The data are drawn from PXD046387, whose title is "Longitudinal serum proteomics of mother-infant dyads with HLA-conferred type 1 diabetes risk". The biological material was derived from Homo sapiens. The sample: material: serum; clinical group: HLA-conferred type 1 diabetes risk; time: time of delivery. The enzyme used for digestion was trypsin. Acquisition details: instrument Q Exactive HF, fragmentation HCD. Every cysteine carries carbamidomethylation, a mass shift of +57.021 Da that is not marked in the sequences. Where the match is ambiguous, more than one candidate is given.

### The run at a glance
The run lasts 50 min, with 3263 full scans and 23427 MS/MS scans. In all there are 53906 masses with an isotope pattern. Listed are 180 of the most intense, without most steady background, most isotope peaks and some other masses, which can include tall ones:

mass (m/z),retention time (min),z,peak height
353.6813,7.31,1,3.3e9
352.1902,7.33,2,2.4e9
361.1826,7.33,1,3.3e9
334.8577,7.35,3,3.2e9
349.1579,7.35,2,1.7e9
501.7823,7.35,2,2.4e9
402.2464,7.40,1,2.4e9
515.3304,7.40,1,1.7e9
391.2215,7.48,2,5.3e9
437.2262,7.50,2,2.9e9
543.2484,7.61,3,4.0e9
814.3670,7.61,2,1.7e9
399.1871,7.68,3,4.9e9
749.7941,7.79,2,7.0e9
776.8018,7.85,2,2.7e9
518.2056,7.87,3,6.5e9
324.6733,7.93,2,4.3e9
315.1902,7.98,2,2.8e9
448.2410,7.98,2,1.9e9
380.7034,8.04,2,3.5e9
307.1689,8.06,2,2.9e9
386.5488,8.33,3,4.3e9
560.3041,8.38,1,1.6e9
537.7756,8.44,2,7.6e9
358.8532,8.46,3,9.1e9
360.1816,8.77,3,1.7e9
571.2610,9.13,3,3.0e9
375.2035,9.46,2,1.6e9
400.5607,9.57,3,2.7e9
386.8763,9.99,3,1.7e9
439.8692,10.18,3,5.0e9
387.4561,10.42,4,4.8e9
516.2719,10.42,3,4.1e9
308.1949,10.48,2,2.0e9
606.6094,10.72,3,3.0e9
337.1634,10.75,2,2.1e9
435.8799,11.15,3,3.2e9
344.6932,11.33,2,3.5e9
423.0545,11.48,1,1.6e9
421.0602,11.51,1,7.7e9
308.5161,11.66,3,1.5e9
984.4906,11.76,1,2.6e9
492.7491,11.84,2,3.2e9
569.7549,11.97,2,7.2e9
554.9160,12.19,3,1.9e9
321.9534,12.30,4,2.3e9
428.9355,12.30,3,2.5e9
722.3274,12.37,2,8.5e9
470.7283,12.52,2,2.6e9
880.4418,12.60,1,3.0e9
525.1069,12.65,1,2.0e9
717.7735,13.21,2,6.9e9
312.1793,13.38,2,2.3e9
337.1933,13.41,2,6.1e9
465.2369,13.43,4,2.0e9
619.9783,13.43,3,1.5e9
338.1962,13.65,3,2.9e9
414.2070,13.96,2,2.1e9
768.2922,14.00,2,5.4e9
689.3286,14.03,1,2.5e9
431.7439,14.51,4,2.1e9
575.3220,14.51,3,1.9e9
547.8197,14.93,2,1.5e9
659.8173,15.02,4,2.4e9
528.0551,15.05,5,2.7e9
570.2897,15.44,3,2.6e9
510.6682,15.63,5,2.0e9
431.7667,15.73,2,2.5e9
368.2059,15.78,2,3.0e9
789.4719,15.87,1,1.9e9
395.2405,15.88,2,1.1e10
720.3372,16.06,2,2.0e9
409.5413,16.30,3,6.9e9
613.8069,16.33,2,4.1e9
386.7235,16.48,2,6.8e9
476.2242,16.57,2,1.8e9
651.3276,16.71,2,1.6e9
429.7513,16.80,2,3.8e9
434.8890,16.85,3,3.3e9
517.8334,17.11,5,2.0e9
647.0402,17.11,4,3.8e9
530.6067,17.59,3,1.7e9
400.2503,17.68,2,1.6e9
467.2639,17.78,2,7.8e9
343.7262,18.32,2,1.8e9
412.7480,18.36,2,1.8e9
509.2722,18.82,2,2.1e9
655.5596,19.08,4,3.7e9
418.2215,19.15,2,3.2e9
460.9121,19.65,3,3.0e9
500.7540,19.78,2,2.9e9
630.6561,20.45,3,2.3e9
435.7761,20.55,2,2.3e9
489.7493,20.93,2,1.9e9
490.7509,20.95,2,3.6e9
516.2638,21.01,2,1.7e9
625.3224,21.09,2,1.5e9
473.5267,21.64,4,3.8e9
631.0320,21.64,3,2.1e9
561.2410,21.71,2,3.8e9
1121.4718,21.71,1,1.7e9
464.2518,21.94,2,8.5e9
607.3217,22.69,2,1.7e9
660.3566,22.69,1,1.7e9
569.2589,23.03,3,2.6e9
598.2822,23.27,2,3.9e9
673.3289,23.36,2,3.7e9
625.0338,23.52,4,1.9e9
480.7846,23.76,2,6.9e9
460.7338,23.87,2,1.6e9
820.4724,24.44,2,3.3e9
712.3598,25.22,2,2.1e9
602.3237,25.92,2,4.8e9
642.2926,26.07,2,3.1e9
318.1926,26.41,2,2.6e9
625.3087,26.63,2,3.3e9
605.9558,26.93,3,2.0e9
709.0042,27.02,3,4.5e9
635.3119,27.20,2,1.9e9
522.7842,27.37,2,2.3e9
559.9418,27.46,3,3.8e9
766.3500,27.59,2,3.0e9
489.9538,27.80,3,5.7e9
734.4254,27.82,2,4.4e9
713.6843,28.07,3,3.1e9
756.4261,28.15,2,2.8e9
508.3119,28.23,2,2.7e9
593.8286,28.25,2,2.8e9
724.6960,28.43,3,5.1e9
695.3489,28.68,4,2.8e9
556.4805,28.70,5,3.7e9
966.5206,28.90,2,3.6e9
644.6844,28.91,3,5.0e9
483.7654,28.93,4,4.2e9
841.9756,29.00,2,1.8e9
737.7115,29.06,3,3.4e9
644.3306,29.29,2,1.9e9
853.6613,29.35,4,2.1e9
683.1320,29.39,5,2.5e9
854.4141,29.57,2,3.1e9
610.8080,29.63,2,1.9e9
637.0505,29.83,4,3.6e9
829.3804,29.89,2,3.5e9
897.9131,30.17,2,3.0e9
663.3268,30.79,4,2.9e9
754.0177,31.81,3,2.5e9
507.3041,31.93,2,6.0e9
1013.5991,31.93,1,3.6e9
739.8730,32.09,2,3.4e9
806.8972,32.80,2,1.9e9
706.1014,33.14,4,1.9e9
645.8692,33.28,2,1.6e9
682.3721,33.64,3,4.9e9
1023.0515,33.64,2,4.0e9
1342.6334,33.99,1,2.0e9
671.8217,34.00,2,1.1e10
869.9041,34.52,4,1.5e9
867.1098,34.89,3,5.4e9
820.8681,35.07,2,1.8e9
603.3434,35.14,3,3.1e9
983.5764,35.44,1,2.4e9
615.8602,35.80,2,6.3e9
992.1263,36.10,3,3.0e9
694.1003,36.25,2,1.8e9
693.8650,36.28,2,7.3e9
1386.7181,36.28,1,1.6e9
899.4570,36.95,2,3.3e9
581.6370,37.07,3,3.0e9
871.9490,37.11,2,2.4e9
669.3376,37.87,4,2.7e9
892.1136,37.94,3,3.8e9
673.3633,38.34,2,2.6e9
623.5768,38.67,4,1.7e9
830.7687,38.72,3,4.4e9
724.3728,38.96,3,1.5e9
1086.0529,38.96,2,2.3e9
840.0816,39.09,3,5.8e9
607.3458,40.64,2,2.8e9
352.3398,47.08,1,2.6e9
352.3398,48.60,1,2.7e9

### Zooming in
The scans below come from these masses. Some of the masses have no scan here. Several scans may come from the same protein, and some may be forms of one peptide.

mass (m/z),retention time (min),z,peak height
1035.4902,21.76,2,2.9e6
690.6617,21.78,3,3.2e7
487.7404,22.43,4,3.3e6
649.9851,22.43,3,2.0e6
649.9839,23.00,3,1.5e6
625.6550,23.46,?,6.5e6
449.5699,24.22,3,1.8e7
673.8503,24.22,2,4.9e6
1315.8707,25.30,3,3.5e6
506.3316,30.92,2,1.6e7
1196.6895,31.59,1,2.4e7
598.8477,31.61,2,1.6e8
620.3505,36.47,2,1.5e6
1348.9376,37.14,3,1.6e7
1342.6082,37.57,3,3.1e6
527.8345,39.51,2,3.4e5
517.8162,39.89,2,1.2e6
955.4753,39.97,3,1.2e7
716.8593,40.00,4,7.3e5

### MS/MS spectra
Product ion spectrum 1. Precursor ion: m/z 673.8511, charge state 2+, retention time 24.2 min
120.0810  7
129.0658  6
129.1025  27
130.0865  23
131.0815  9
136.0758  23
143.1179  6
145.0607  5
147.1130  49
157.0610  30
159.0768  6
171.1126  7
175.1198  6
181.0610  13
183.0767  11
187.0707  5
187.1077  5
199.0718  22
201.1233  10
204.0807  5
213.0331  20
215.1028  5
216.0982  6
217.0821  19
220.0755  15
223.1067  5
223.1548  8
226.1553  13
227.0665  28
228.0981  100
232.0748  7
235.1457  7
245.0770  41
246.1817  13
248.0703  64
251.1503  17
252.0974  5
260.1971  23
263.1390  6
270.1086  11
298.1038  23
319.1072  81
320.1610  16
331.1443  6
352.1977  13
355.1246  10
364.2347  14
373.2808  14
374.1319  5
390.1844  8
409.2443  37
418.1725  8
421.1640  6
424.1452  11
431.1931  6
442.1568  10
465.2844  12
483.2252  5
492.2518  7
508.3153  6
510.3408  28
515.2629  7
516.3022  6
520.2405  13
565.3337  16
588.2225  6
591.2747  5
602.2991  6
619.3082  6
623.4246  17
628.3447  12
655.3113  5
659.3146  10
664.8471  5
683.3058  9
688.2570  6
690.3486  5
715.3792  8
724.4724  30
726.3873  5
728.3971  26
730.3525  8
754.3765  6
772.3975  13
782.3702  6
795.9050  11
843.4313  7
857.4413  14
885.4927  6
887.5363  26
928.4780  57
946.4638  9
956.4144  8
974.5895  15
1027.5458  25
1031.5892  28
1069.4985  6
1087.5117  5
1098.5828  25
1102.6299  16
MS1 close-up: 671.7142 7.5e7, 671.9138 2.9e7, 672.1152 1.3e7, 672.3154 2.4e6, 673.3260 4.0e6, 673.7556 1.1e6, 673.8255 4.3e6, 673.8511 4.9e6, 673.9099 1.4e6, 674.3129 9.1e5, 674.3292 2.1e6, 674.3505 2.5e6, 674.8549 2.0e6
Potential peptides:
1) EDAGSYTLHIIK [99%]
Marked peaks: y1 147.1130, b2 245.0770, y6 724.4724, y4 510.3408, y9 1031.5892, b2-H2O 227.0665, y1-H2O 129.1025, y7 887.5363, y1-NH3 130.0865, y2 260.1971, b3-H2O 298.1038, imm Y 136.0758, a2 217.0821, y5 623.4246, y10 1102.6299, internal-LHI 364.2347, y3 373.2808, internal-TLH 352.1977, internal-TLHI 465.2844, b5-H2O 442.1568, b4-H2O 355.1246, b9-H2O 956.4144, internal-YTLH 515.2629, y9^2 516.3022, b10-H2O 1069.4985, internal-AGS 216.0982, b10 1087.5117, precursor-H2O^2 664.8471
Probably mixed in: SCAVAEYGVYVK (2+), giving y2 246.1817, b2 248.0703, b3 319.1072, y3 409.2443, b4 418.1725, y4 508.3153, y5 565.3337, y6 728.3971, y7 857.4413, y8 928.4780, y9 1027.5458, y10 1098.5828

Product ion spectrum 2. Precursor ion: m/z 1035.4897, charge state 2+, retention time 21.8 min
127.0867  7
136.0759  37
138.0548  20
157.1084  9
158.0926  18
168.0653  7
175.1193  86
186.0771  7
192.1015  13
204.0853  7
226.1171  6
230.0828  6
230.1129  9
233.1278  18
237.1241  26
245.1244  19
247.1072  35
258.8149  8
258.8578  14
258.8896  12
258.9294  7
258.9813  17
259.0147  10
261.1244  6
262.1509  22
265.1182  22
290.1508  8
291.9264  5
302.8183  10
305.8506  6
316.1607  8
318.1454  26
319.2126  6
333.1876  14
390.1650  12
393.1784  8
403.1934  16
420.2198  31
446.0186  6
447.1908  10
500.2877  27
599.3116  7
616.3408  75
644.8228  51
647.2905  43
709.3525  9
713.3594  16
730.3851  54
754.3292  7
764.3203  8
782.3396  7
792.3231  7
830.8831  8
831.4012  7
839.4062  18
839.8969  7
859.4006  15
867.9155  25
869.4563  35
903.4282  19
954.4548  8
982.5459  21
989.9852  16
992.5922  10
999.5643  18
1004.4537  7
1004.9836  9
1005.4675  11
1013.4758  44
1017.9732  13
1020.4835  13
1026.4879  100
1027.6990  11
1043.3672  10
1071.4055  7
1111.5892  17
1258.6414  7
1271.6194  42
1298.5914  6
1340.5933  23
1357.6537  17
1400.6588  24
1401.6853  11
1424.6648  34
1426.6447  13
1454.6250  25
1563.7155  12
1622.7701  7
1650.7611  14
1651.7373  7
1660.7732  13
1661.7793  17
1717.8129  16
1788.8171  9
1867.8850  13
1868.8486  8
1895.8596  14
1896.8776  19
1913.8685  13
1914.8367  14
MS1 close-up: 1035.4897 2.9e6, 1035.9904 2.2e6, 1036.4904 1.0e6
Potential peptides:
1) YTAGPYECEIRNPVSASR [99%]
Marked peaks: precursor-H2O^2 1026.4879, y1 175.1193, y6 616.3408, y7 730.3851, y11^2 644.8228, y11-NH3 1271.6194, imm Y 136.0759, y8-NH3 869.4563, b2-H2O 247.1072, y4 420.2198, y9^2 500.2877, b3-H2O 318.1454, a2 237.1241, b12 1454.6250, y15^2 867.9155, y12-NH3 1400.6588, b11 1340.5933, b2 265.1182, y2 262.1509, y9-NH3 982.5459, y2-NH3 245.1244, y16^2 903.4282, b17 13C 1896.8776, internal-PY-CO 233.1278, y9 999.5643, y14^2 839.4062, y1-NH3 158.0926, y14-NH3 13C 1661.7793, y10-NH3 1111.5892, y7-NH3 713.3594, y4-NH3 403.1934, y15-NH3 1717.8129, y15-NH3^2 859.4006, y3 333.1876, b14 1650.7611, b17 1895.8596, a12 1426.6447, y14-NH3 1660.7732, internal-PYE 390.1650, y13-NH3 1563.7155, internal-GPYE 447.1908, internal-TAG 230.1129, y16-NH3 1788.8171, y1-H2O 157.1084, y12^2 709.3525, y14-NH3^2 830.8831, b7-H2O 764.3203, b4 393.1784, y3-NH3 316.1607, b7 782.3396, b9 1071.4055, internal-PYECEI 792.3231, a14 1622.7701, y6-NH3 599.3116, internal-AGP 226.1171, internal-PY 261.1244

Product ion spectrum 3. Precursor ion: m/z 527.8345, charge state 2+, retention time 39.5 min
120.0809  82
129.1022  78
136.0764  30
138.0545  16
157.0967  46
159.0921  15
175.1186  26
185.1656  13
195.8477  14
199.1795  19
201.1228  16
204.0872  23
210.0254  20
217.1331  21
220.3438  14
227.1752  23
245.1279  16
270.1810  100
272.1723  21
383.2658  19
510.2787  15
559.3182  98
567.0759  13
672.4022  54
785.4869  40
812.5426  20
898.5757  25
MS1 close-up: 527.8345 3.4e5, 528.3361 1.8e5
Potential peptides:
1) (carb)-ILILPSVTR [90%]
Marked peaks: b2 270.1810, y5 559.3182, a1 129.1022, y6 672.4022, b1 157.0967, y7 785.4869, y1 175.1186, y8 898.5757, internal-LI 227.1752, b3 383.2658, internal-LI-CO 199.1795, internal-VT 201.1228

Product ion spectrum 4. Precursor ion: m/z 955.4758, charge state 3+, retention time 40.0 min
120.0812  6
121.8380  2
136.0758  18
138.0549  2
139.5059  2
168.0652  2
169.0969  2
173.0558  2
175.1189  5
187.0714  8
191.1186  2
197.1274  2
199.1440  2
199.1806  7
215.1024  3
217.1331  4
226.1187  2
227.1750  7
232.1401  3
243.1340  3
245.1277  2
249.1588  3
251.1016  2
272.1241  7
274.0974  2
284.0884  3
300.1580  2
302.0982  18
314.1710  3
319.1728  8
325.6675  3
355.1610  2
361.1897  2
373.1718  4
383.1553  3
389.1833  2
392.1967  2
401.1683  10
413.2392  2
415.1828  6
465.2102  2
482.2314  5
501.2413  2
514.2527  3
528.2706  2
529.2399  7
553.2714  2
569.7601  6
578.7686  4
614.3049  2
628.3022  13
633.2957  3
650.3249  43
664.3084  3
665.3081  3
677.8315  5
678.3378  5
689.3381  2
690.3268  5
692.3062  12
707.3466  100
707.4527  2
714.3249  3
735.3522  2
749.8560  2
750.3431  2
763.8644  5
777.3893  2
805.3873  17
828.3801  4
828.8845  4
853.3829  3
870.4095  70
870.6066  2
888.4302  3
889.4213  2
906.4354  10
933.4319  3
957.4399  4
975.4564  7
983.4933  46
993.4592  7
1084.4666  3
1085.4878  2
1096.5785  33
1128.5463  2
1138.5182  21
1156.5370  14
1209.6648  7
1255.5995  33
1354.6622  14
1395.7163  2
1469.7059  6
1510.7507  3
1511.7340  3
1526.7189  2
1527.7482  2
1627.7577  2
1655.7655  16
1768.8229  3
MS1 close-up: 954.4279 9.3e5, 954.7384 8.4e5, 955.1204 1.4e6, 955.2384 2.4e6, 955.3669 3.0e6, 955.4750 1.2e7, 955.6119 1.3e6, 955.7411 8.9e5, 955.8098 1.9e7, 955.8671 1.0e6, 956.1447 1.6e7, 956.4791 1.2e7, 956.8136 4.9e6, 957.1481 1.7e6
Potential peptides:
1) DLYHYITSYVVDGEIIIYGPAYSGR [99%]
Marked peaks: y7 707.3466, y8 870.4095, y9 983.4933, y6 650.3249, b10 1255.5995, y10 1096.5785, b9-H2O 1138.5182, imm Y 136.0758, internal-DGE 302.0982, b6 805.3873, b14 1655.7655, b9 1156.5370, b11 1354.6622, b10^2 628.3022, b5 692.3062, b7 906.4354, internal-VDGE 401.1683, y3 319.1728, internal-GE 187.0714, b8-H2O 975.4564, y11 1209.6648, internal-VDG 272.1241, internal-II-CO 199.1806, internal-II 227.1750, b8 993.4592, b4 529.2399, internal-DGEI 415.1828, b9-H2O^2 569.7601, b12 1469.7059, y1 175.1189, b11^2 13C 678.3378, b13^2 763.8644, b11^2 677.8315, y4 482.2314, y7-NH3 690.3268, b14^2 13C 828.8845, b9^2 578.7686, b14^2 828.3801, internal-VD 215.1024, b15 1768.8229, internal-VVD 314.1710, y14 1510.7507, y6-NH3 633.2957, y6^2 325.6675, internal-DGE-H2O 284.0884, internal-EI 243.1340, y2 232.1401, y8-NH3 853.3829, a5 664.3084, b7-H2O 888.4302, internal-DG 173.0558, internal-GPA 226.1187, a14 1627.7577, y5 553.2714, b12^2 735.3522, y7-H2O 689.3381, internal-YGPA 389.1833, y4-NH3 465.2102, internal-PA 169.0969, y13 1395.7163, internal-SY 251.1016, a4 501.2413, b13 1526.7189, a6 777.3893, internal-GEII 413.2392, internal-VV 199.1440

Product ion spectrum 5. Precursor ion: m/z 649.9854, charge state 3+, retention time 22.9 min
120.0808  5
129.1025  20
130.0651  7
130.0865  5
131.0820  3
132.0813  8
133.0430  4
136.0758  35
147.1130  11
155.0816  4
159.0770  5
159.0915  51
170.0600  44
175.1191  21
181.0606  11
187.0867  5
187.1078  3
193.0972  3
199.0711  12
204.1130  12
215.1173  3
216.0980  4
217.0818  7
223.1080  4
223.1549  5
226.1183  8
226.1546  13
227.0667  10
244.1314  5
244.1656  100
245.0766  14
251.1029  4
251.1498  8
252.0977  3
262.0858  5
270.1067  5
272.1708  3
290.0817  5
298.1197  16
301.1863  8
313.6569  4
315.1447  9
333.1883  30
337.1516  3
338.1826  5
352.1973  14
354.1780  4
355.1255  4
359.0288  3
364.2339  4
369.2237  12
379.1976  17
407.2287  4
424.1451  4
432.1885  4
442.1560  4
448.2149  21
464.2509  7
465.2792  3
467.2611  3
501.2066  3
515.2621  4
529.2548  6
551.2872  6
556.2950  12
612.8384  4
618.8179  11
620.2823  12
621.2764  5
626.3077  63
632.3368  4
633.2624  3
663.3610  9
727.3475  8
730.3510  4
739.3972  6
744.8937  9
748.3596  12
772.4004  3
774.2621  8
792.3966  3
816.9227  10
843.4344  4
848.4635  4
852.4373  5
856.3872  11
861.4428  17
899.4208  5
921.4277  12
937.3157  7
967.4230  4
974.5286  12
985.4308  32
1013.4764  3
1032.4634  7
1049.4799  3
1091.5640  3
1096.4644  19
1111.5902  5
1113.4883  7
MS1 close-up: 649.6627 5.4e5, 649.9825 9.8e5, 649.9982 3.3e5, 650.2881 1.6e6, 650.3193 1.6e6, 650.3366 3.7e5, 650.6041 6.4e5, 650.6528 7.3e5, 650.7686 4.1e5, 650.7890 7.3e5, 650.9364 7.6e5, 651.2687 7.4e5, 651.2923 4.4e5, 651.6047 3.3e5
Compared with scan 1, this peptide measures about 601.25 Da heavier. Recurring here: scan 1's b2. Moved by the same mass, divided by the ion's charge: scan 1's y1 to 748.3596 (y7 here), y2 to 861.4428 (y8 here), y3 to 974.5286 (y9 here), y4 to 1111.5902 (y10 here), y9^2 to 816.9227 (y15^2 here).
Potential peptides:
1) EDAGSYTLHIIKGDDGTR [99%]
Marked peaks: imm Y 136.0758, y3 333.1883, y4 448.2149, y1 175.1191, y8 861.4428, b2 245.0766, internal-TLH 352.1973, y7 748.3596, y10^2 556.2950, y9 974.5286, b2-H2O 227.0667, y15^2 816.9227, y12^2 663.3610, y13^2 744.8937, a2 217.0818, y10 1111.5902, y16^2 852.4373, internal-LHI 364.2339, y11^2 612.8384, y4-NH3^2 216.0980, b4-H2O 355.1255, b5-H2O 442.1560, y8-H2O 843.4344, internal-YTLH 515.2621, y7-H2O 730.3510, internal-TLHI 465.2792

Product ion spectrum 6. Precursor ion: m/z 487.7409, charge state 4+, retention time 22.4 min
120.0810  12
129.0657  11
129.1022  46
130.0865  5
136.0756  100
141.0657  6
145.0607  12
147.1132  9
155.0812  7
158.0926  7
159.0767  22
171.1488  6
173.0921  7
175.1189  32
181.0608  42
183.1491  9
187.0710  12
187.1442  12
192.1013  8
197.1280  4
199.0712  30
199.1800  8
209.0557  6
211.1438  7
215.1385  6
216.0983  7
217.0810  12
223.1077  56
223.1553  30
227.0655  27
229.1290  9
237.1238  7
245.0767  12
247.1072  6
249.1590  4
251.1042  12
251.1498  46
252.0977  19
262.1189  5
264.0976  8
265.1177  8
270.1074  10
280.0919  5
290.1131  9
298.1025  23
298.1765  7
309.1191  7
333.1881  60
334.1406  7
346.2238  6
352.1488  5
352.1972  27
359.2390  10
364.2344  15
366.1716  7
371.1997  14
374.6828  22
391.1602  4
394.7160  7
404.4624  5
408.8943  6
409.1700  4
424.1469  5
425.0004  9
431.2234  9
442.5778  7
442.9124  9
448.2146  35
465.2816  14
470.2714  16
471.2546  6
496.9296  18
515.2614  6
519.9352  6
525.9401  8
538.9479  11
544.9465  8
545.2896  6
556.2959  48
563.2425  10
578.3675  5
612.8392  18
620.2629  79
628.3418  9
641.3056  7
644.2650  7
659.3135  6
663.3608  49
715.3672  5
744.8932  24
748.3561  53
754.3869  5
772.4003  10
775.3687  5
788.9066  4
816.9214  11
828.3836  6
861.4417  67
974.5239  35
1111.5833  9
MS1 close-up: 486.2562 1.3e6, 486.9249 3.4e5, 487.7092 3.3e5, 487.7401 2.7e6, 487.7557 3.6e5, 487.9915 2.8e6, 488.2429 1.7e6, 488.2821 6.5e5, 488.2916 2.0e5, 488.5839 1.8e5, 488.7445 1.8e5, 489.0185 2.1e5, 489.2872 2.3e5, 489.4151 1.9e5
Same neutral mass as scan 5, at another charge. Recurring here: that scan's y8, y9, y10, y10^2, y11^2, y12^2, y13^2 and y15^2.
Potential peptides:
1) EDAGSYTLHIIKGDDGTR [99%]
Marked peaks: imm Y 136.0756, y6 620.2629, y8 861.4417, y3 333.1881, internal-SY-CO 223.1077, y7 748.3561, y12^2 663.3608, y10^2 556.2959, internal-LH 251.1498, y9 974.5239, y4 448.2146, y1 175.1189, internal-LH-CO 223.1553, internal-TLH 352.1972, b2-H2O 227.0655, y13^2 744.8932, b3-H2O 298.1025, internal-GT 159.0767, y7^2 374.6828, y11^2 612.8392, y13^3 496.9296, internal-LHI 364.2344, internal-TLHI 465.2816, y10^3 371.1997, internal-GS 145.0607, b2 245.0767, internal-DA 187.0710, a2 217.0810, internal-TL-CO 187.1442, internal-SY 251.1042, internal-AG 129.0657, y15^2 816.9214, y5 563.2425, y12^3 13C 442.9124, y10 1111.5833, y8^2 431.2234, y14^3 525.9401, y15^3 544.9465, internal-YT 265.1177, y12^3 442.5778, y4-NH3^2 216.0983, internal-YT-CO 237.1238, y7-NH3^2 366.1716, y1-NH3 158.0926, internal-SYT-H2O 334.1406, y11^3 408.8943, internal-YTLH 515.2614, b16-NH3^2 828.3836, internal-YT-H2O 247.1072, internal-TL 215.1385, internal-GT-H2O 141.0657, internal-SYT 352.1488, internal-TL-H2O 197.1280, internal-GSYT 409.1700

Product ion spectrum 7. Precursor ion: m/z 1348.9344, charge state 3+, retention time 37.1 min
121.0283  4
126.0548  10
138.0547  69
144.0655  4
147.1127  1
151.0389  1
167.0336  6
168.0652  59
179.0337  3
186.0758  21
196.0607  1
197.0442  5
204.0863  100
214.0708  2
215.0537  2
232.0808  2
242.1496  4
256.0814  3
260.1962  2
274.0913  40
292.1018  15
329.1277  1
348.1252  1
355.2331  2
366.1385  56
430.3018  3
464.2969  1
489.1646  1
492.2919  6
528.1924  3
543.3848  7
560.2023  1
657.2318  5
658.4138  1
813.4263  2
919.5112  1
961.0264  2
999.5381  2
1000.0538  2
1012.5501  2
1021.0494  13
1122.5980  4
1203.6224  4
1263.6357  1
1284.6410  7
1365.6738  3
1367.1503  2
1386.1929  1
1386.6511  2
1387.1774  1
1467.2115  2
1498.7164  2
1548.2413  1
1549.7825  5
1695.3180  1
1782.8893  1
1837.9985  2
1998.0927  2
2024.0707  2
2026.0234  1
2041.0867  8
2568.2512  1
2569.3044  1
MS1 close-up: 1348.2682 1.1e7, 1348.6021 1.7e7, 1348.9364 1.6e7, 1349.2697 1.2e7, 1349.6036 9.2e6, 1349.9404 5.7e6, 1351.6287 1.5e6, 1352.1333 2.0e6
Potential peptides:
1) ETM(ox)EAVSLTCDPETPDASYLWWMN(deam)GQSLPMTHSLK picked at isotope +2 [55%]
2) something unlisted [45%]
Marked peaks: y7 813.4263, y2 260.1962, y24-H2O^2 1386.6511, y1 147.1127, b4-H2O 489.1646, b5-H2O 560.2023

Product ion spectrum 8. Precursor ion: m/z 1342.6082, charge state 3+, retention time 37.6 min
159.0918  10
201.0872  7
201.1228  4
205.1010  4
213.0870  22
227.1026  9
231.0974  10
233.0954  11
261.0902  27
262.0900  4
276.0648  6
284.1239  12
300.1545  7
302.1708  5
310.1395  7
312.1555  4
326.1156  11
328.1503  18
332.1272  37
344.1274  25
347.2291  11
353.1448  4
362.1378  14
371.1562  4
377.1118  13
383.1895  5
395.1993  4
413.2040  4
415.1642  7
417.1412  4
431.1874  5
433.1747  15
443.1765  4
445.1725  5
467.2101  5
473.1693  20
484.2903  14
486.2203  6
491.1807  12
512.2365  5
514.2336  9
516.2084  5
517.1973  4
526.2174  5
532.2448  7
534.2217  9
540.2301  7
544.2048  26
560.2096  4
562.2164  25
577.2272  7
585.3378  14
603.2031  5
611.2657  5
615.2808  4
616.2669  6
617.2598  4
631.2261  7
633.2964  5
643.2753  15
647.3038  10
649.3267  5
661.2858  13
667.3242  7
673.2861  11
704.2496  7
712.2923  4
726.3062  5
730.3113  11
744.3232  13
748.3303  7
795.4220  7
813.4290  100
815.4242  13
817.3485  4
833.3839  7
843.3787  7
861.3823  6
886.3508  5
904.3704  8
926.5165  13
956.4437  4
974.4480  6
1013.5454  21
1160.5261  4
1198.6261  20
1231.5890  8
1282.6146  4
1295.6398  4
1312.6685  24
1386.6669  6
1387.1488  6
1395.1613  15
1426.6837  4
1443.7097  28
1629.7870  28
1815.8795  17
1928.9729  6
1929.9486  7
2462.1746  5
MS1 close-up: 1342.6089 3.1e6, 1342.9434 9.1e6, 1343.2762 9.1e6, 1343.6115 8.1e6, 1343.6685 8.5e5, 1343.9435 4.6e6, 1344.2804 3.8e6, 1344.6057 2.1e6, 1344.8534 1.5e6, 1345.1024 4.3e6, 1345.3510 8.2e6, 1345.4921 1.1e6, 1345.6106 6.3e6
Potential peptides:
1) ETMEAVSLTCDPETPDASYLWWMNGQSLPMTHSLK [99%]
Marked peaks: y7 813.4290, internal-MEA 332.1272, y14 1629.7870, y13 1443.7097, internal-ME 261.0902, b5-H2O 544.2048, b3-H2O 344.1274, b5 562.2164, y12 1312.6685, b2-H2O 213.0870, y9 1013.5454, b4-H2O 473.1693, y11 1198.6261, internal-PET 328.1503, y15 1815.8795, internal-TMEA 433.1747, b6-H2O 643.2753, y24^2 1395.1613, y5 585.3378, y4 484.2903, b3 362.1378, b6 661.2858, internal-TCD 377.1118, y8 926.5165, internal-PDA 284.1239, b4 491.1807, y3 347.2291, internal-TM 233.0954, b7-H2O 730.3113, imm W 159.0918, b2 231.0974, internal-PDASYL 647.3038, a5 534.2217, internal-PE 227.1026, y21^2 1231.5890, y7-H2O 795.4220, internal-PET-H2O 310.1395, internal-PETPD 540.2301, internal-EA 201.0872, internal-PMTHSL 667.3242, internal-EAV 300.1545, y16 1928.9729, internal-CD 276.0648, internal-PETPDA 611.2657, y21 2462.1746, internal-SLT 302.1708, a6 633.2964, internal-PMTH 467.2101, internal-DPET 443.1765, internal-SL 201.1228, internal-PDAS 371.1562, internal-TM-CO 205.1010, y12-NH3 1295.6398, y13-NH3 1426.6837

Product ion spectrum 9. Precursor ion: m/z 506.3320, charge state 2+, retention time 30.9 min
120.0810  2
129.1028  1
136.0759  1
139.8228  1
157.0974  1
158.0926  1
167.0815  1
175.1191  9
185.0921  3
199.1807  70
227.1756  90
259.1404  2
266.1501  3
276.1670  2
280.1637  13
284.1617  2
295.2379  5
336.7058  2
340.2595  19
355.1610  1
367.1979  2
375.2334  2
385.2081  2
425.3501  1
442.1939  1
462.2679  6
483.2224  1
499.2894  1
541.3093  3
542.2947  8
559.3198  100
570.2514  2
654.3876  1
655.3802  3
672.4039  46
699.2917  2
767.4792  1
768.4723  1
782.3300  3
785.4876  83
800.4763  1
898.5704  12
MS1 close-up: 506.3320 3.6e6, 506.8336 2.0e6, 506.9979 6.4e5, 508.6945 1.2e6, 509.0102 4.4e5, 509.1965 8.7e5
Relative to scan 3, the neutral mass is about 43.01 Da lighter. The peaks in common include scan 3's y1, y5, y6, y7 and y8. Shifted by that mass: that scan's b2 to 227.1756, b3 to 340.2595.
Potential peptides:
1) ILILPSVTR [99%]
Marked peaks: y5 559.3198, b2 227.1756, y7 785.4876, a2 199.1807, y6 672.4039, b3 340.2595, y5^2 280.1637, y8 898.5704, y1 175.1191, y5-NH3 542.2947, y4 462.2679, y5-H2O 541.3093, internal-PS 185.0921, internal-PSV-H2O 266.1501, y6-NH3 655.3802, y2-NH3 259.1404, internal-PSV 284.1617, y2 276.1670, y3 375.2334, y6^2 336.7058, internal-PSVT 385.2081, y6-H2O 654.3876, internal-PS-H2O 167.0815, y7-H2O 767.4792, internal-PS-CO 157.0974, y1-NH3 158.0926

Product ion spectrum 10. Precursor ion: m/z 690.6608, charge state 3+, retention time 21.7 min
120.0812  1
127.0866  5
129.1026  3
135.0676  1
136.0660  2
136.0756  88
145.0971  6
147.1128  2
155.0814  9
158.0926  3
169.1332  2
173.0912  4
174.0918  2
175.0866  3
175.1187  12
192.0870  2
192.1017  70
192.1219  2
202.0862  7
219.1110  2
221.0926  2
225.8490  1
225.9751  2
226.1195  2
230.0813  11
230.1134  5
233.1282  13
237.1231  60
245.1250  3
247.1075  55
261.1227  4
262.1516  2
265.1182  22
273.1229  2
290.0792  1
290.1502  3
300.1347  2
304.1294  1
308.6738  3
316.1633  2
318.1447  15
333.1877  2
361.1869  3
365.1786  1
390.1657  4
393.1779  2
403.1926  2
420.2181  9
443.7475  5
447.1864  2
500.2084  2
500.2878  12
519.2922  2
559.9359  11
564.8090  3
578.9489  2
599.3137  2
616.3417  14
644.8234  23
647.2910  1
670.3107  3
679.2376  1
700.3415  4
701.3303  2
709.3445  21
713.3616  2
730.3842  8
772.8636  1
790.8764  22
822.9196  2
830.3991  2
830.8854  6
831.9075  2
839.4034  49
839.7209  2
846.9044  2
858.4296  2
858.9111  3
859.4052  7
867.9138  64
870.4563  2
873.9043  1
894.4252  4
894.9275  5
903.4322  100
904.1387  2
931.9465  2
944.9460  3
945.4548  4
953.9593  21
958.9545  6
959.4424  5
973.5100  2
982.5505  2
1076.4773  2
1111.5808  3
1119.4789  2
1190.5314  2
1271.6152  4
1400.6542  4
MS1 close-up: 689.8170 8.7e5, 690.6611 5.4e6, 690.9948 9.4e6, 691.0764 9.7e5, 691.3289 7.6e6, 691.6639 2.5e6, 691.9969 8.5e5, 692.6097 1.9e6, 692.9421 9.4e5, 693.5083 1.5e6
The same neutral mass as scan 2, at another charge and at about the same time. The peaks in common include that scan's y6, y7, y9^2, y11^2, y12^2, y14^2, y15^2 and y16^2.
Potential peptides:
1) YTAGPYECEIRNPVSASR [99%]
Marked peaks: y16^2 903.4322, imm Y 136.0756, y15^2 867.9138, a2 237.1231, b2-H2O 247.1075, y14^2 839.4034, y11^2 644.8234, y13^2 790.8764, b2 265.1182, y12^2 709.3445, y17^2 953.9593, b3-H2O 318.1447, y6 616.3417, internal-PY-CO 233.1282, y9^2 500.2878, y1 175.1187, internal-GP 155.0814, y4 420.2181, y7 730.3842, y15-NH3^2 859.4052, internal-TA-CO 145.0971, y14-NH3^2 830.8854, internal-GP-CO 127.0866, y16-NH3^2 894.9275, y8^2 443.7475, internal-TAG 230.1134, y17-H2O^2 13C 945.4548, internal-TA 173.0912, internal-PYE 390.1657, internal-PY 261.1227, y12-H2O^2 700.3415, y12-NH3 1400.6542, y16-H2O^2 894.4252, y11-NH3 1271.6152, y10^2 564.8090, y6^2 308.6738, y15-H2O^2 858.9111, y17-H2O^2 944.9460, y1-NH3 158.0926, y10-NH3 1111.5808, y2-NH3 245.1250, y7-NH3 713.3616, b4 393.1779, y3 333.1877, y6-NH3 599.3137, internal-GPYE 447.1864, y4-NH3 403.1926, internal-AGP 226.1195, y9-NH3 982.5505, y14-H2O^2 830.3991, y5 519.2922, y15^3 578.9489, y3-NH3 316.1633, y2 262.1516, internal-EC 290.0792, a4 365.1786, internal-PYECE 679.2376

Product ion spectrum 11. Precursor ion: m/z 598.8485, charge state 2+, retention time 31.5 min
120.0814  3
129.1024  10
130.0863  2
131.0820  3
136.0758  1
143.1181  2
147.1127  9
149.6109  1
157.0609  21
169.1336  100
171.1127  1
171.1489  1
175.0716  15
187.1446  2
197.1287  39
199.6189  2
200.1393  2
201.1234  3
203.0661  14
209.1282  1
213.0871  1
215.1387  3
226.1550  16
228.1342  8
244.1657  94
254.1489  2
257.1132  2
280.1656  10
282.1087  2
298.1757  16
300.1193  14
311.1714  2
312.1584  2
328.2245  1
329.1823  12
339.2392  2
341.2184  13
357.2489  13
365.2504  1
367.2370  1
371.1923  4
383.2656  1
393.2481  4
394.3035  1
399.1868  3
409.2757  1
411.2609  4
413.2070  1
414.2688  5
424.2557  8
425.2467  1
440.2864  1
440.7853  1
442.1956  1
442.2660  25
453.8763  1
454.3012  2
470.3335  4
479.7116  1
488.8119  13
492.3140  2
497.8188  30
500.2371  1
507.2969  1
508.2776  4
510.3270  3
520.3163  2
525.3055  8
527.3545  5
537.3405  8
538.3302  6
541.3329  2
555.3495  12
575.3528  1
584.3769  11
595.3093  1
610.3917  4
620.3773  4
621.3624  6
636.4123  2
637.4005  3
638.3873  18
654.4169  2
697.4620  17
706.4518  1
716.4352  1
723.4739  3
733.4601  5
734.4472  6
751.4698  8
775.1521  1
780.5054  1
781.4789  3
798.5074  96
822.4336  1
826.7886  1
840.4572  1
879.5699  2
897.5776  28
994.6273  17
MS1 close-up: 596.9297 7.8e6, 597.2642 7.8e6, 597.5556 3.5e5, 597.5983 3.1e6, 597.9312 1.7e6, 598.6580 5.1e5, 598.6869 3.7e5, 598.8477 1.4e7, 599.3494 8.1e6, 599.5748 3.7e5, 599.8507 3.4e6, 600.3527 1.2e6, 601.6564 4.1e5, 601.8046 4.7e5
Potential peptides:
1) SDPVTLNLLPK [99%]
Marked peaks: internal-PV-CO 169.1336, y7 798.5074, y2 244.1657, internal-PV 197.1287, y9^2 497.8188, y8 897.5776, internal-TLNL 442.2660, internal-PVTLNL 638.3873, y6 697.4620, y9 994.6273, internal-PVT 298.1757, y2-H2O 226.1550, a2 175.0716, b2 203.0661, b3 300.1193, y3 357.2489, internal-LNL 341.2184, y9-H2O^2 488.8119, internal-TLN 329.1823, y5 584.3769, y1-H2O 129.1024, internal-PVT-H2O 280.1656, y1 147.1127, internal-PVTLN 525.3055, internal-LN 228.1342, a4 371.1923, y4 470.3335, internal-PVTL 411.2609, internal-VT 201.1234, b4 399.1868, internal-TL 215.1387, y7-NH3 781.4789, internal-LNLL 454.3012, b3-H2O 282.1087, y1-NH3 130.0863, y3-H2O 339.2392, internal-LN-CO 200.1393, y8-H2O 879.5699, internal-TLN-H2O 311.1714, internal-TL-CO 187.1446, y7-H2O 780.5054, internal-DP 213.0871, b5 500.2371, b6-H2O 595.3093, y8-H2O^2 13C 440.7853, y8-H2O^2 440.2864, b8-H2O 822.4336

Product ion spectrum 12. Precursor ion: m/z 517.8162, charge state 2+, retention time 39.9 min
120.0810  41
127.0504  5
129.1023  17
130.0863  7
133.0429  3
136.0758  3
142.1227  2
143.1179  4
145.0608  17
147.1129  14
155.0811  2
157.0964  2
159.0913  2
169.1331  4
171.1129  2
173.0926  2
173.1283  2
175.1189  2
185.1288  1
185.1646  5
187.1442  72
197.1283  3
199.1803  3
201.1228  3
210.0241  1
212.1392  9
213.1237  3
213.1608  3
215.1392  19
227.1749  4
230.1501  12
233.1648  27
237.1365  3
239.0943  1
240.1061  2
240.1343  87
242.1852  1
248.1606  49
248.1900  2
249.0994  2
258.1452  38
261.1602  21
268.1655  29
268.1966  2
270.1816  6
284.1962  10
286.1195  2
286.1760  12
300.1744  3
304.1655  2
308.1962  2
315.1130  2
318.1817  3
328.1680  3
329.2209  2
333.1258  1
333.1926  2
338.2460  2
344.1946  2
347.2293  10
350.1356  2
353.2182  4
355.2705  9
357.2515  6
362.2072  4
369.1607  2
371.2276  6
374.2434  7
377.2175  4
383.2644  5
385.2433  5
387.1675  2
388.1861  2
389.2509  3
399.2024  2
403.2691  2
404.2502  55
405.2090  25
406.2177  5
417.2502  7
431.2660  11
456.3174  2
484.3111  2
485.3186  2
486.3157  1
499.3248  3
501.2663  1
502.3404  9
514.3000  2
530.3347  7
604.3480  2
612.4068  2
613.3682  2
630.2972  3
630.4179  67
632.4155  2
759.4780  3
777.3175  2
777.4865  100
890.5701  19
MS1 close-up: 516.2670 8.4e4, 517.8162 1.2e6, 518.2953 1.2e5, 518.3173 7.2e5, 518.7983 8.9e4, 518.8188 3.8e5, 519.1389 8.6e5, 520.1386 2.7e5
Potential peptides:
1) (carb)-TLFLLGVTK [90%]
Marked peaks: y7 777.4865, b2-H2O 240.1343, y6 630.4179, y4 404.2502, y2 248.1606, imm F 120.0810, b2 258.1452, internal-LF-CO 233.1648, b3 405.2090, internal-LF 261.1602, y8 890.5701, y1-H2O 129.1023, b1 145.0608, y1 147.1129, a2 230.1501, internal-FLLG 431.2660, internal-LLG 284.1962, y3 347.2293, y1-NH3 130.0863, internal-LFL 374.2434, internal-LGV 270.1816, internal-LGVT 371.2276, internal-LLGV 383.2644, internal-LL 227.1749, a3 377.2175, internal-LG-CO 143.1179, y7-H2O 759.4780, internal-VT 201.1228, y7^2 389.2509, internal-LL-CO 199.1803, y5-H2O 499.3248, internal-VT-CO 173.1283, y3-H2O 329.2209, y6-H2O 612.4068, internal-LG 171.1129, b5-H2O 613.3682, internal-GV 157.0964

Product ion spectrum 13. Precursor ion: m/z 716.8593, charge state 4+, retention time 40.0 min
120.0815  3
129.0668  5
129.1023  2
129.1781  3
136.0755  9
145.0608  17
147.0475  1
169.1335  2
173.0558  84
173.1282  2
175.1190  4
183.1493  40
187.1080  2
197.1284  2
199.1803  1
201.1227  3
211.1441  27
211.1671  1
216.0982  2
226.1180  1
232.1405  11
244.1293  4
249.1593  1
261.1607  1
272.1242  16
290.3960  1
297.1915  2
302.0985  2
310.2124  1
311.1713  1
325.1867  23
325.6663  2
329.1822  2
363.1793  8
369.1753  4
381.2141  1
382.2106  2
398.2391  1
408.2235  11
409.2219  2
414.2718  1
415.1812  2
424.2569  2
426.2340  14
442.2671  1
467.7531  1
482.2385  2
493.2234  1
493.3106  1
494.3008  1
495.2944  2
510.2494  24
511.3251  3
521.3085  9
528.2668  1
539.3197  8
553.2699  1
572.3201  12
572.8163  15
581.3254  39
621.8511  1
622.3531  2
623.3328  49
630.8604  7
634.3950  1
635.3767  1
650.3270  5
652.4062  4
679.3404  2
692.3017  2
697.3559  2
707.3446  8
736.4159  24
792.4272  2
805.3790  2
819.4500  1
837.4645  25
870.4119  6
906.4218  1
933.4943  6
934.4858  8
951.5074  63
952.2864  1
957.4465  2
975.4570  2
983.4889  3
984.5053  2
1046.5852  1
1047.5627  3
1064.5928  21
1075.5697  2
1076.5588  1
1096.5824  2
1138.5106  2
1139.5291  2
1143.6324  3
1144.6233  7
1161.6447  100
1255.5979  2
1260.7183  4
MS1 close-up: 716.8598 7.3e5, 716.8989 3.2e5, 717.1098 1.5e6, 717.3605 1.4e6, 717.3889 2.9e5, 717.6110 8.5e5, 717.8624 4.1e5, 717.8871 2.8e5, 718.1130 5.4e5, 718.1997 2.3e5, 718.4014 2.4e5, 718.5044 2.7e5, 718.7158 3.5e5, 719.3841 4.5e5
Same neutral mass as scan 4, in a different charge state and at about the same time. The peaks in common include that scan's y4, y5, y6, y6^2, y7, y8, y9 and y10.
Potential peptides:
1) DLYHYITSYVVDGEIIIYGPAYSGR [90%]
Marked peaks: y2 232.1405, imm Y 136.0755, y7 707.3446, y8 870.4119, y6 650.3270, y1 175.1190, y9 983.4889, a2 201.1227, b9-H2O 1138.5106, y6^2 325.6663, b6 805.3790, y10 1096.5824, b10 1255.5979, b8-H2O 975.4570, y4 482.2385, b5 692.3017, y5 553.2699, b7 906.4218

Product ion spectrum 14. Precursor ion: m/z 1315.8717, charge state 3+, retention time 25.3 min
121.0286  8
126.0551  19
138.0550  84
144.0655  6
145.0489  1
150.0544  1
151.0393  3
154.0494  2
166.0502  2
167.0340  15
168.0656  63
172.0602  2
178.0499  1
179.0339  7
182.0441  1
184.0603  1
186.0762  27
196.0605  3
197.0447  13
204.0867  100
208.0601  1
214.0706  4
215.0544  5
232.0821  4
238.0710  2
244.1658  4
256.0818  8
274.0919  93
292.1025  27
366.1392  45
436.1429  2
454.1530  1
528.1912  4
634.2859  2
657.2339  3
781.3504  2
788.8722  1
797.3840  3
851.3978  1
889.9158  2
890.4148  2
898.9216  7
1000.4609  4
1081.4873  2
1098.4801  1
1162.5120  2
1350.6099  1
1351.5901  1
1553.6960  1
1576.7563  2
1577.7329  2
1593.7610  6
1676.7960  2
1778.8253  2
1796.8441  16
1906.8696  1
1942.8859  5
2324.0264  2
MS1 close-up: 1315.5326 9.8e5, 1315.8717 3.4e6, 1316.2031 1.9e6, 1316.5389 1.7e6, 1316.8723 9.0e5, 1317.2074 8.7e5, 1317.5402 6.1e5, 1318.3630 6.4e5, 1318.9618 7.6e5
Potential peptides:
1) ENKDVLN(HexNAc4Hex5Fuc1NeuAc2)FTCEPK picked at isotope +1 [90%]
Marked peaks: HexNAc oxonium 204.0867, NeuAc-H2O oxonium 274.0919, HexNAc fragment oxonium 138.0550, HexNAc-2H2O oxonium 168.0656, HexHexNAc oxonium 366.1392, HexNAc-H2O oxonium 186.0762, NeuAc oxonium 292.1025, Y1 1796.8441, Y1^2 898.9216, HexNAc fragment oxonium 144.0655, Y0 1593.7610, Y1+Fuc 1942.8859, y2 244.1658, Hex2HexNAc oxonium 528.1912, Y2^2 1000.4609, Y0^2 797.3840, HexHexNAcNeuAc oxonium 657.2339, Y4^2 1162.5120, Y3^2 1081.4873, y5 634.2859, Y4 2324.0264, y6 781.3504, b11 1350.6099

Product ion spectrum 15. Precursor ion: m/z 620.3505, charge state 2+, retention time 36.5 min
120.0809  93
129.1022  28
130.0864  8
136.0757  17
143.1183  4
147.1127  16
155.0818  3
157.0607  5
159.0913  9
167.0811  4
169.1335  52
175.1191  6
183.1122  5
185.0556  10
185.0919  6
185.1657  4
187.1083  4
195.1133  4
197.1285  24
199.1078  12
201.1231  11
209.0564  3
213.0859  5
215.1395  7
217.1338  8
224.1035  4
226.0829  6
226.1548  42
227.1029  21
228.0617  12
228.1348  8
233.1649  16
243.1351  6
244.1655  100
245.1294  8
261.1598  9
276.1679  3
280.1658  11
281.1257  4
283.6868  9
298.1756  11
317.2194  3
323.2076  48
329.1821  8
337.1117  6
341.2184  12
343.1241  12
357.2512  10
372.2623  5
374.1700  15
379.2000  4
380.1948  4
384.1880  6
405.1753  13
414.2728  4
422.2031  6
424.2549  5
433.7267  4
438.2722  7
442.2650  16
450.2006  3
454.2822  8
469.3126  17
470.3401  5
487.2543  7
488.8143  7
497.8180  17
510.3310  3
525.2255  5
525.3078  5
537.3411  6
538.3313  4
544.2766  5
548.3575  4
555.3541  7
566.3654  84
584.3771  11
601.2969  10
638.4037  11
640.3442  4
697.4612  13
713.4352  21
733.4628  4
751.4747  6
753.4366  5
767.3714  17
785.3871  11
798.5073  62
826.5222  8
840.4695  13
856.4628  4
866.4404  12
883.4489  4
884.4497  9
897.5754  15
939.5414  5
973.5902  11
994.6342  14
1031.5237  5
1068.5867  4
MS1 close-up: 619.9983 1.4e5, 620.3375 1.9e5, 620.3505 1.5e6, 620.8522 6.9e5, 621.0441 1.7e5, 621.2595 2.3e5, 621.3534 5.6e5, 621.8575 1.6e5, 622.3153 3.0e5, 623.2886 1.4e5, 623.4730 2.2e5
Relative to scan 11, this peptide measures about 43.00 Da heavier. Shared peaks include that scan's y2, y3, y5, y6, y7, y8, y9 and y9^2. Moved by the same mass: scan 11's b3 to 343.1241.
Potential peptides:
1) (carb)-SDPVTLNLLPK [85%]
2) something unlisted [15%]
Marked peaks: y2 244.1655, y7 798.5073, y2-H2O 226.1548, y1-H2O 129.1022, y9^2 497.8180, y1 147.1127, internal-TLNL 442.2650, y8 897.5754, y9 994.6342, y6 697.4612, b3 343.1241, b2-H2O 228.0617, internal-LNL 341.2184, internal-PVT-H2O 280.1658, internal-PVT 298.1756, y5 584.3771, y3 357.2512, y1-NH3 130.0864, internal-TLN 329.1821, y9-H2O^2 488.8143, internal-NLLP 438.2722, b5-H2O 525.2255, b8 883.4489

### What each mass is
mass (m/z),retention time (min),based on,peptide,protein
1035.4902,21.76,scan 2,YTAGPYECEIRNPVSASR,PSG1 (or a close relative)
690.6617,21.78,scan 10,YTAGPYECEIRNPVSASR,PSG1 (or a close relative)
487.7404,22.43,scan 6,EDAGSYTLHIIKGDDGTR,PSG1
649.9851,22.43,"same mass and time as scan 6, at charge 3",EDAGSYTLHIIKGDDGTR,PSG1
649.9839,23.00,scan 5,EDAGSYTLHIIKGDDGTR,PSG1
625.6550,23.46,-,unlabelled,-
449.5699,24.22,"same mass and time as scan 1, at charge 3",EDAGSYTLHIIK,PSG1 (or a close relative)
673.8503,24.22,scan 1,EDAGSYTLHIIK,PSG1 (or a close relative)
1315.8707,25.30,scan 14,ENKDVLN(HexNAc4Hex5Fuc1NeuAc2)FTCEPK picked at isotope +1,PSG1 (or a close relative)
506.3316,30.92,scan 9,ILILPSVTR,PSG1 (or a close relative)
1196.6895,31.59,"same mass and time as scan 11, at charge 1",SDPVTLNLLPK,PSG1 (or a close relative)
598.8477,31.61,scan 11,SDPVTLNLLPK,PSG1 (or a close relative)
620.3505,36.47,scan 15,(carb)-SDPVTLNLLPK,PSG1 (or a close relative)
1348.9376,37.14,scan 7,ETM(ox)EAVSLTCDPETPDASYLWWMN(deam)GQSLPMTHSLK picked at isotope +2 (uncertain),"PSG1, if the peptide is right"
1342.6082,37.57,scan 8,ETMEAVSLTCDPETPDASYLWWMNGQSLPMTHSLK,PSG1
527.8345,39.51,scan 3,(carb)-ILILPSVTR,PSG1 (or a close relative)
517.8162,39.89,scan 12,(carb)-TLFLLGVTK,PSG1 (or a close relative)
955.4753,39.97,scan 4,DLYHYITSYVVDGEIIIYGPAYSGR,PSG1
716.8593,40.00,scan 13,DLYHYITSYVVDGEIIIYGPAYSGR,PSG1

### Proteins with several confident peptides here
- Scans 1, 2, 3, 4, 5, 6, 8, 9, 10, 11, 12, 13, 14 and 15: 9 peptides of Pregnancy-specific beta-1-glycoprotein 1 (PSG1, P11464). These scans cover residues 74-98, 115-132, 160-194, 201-238, 253-265 and 294-302 of its 419 residues. 6 of the peptides could also come from a close relative. Scan 7 may belong here too.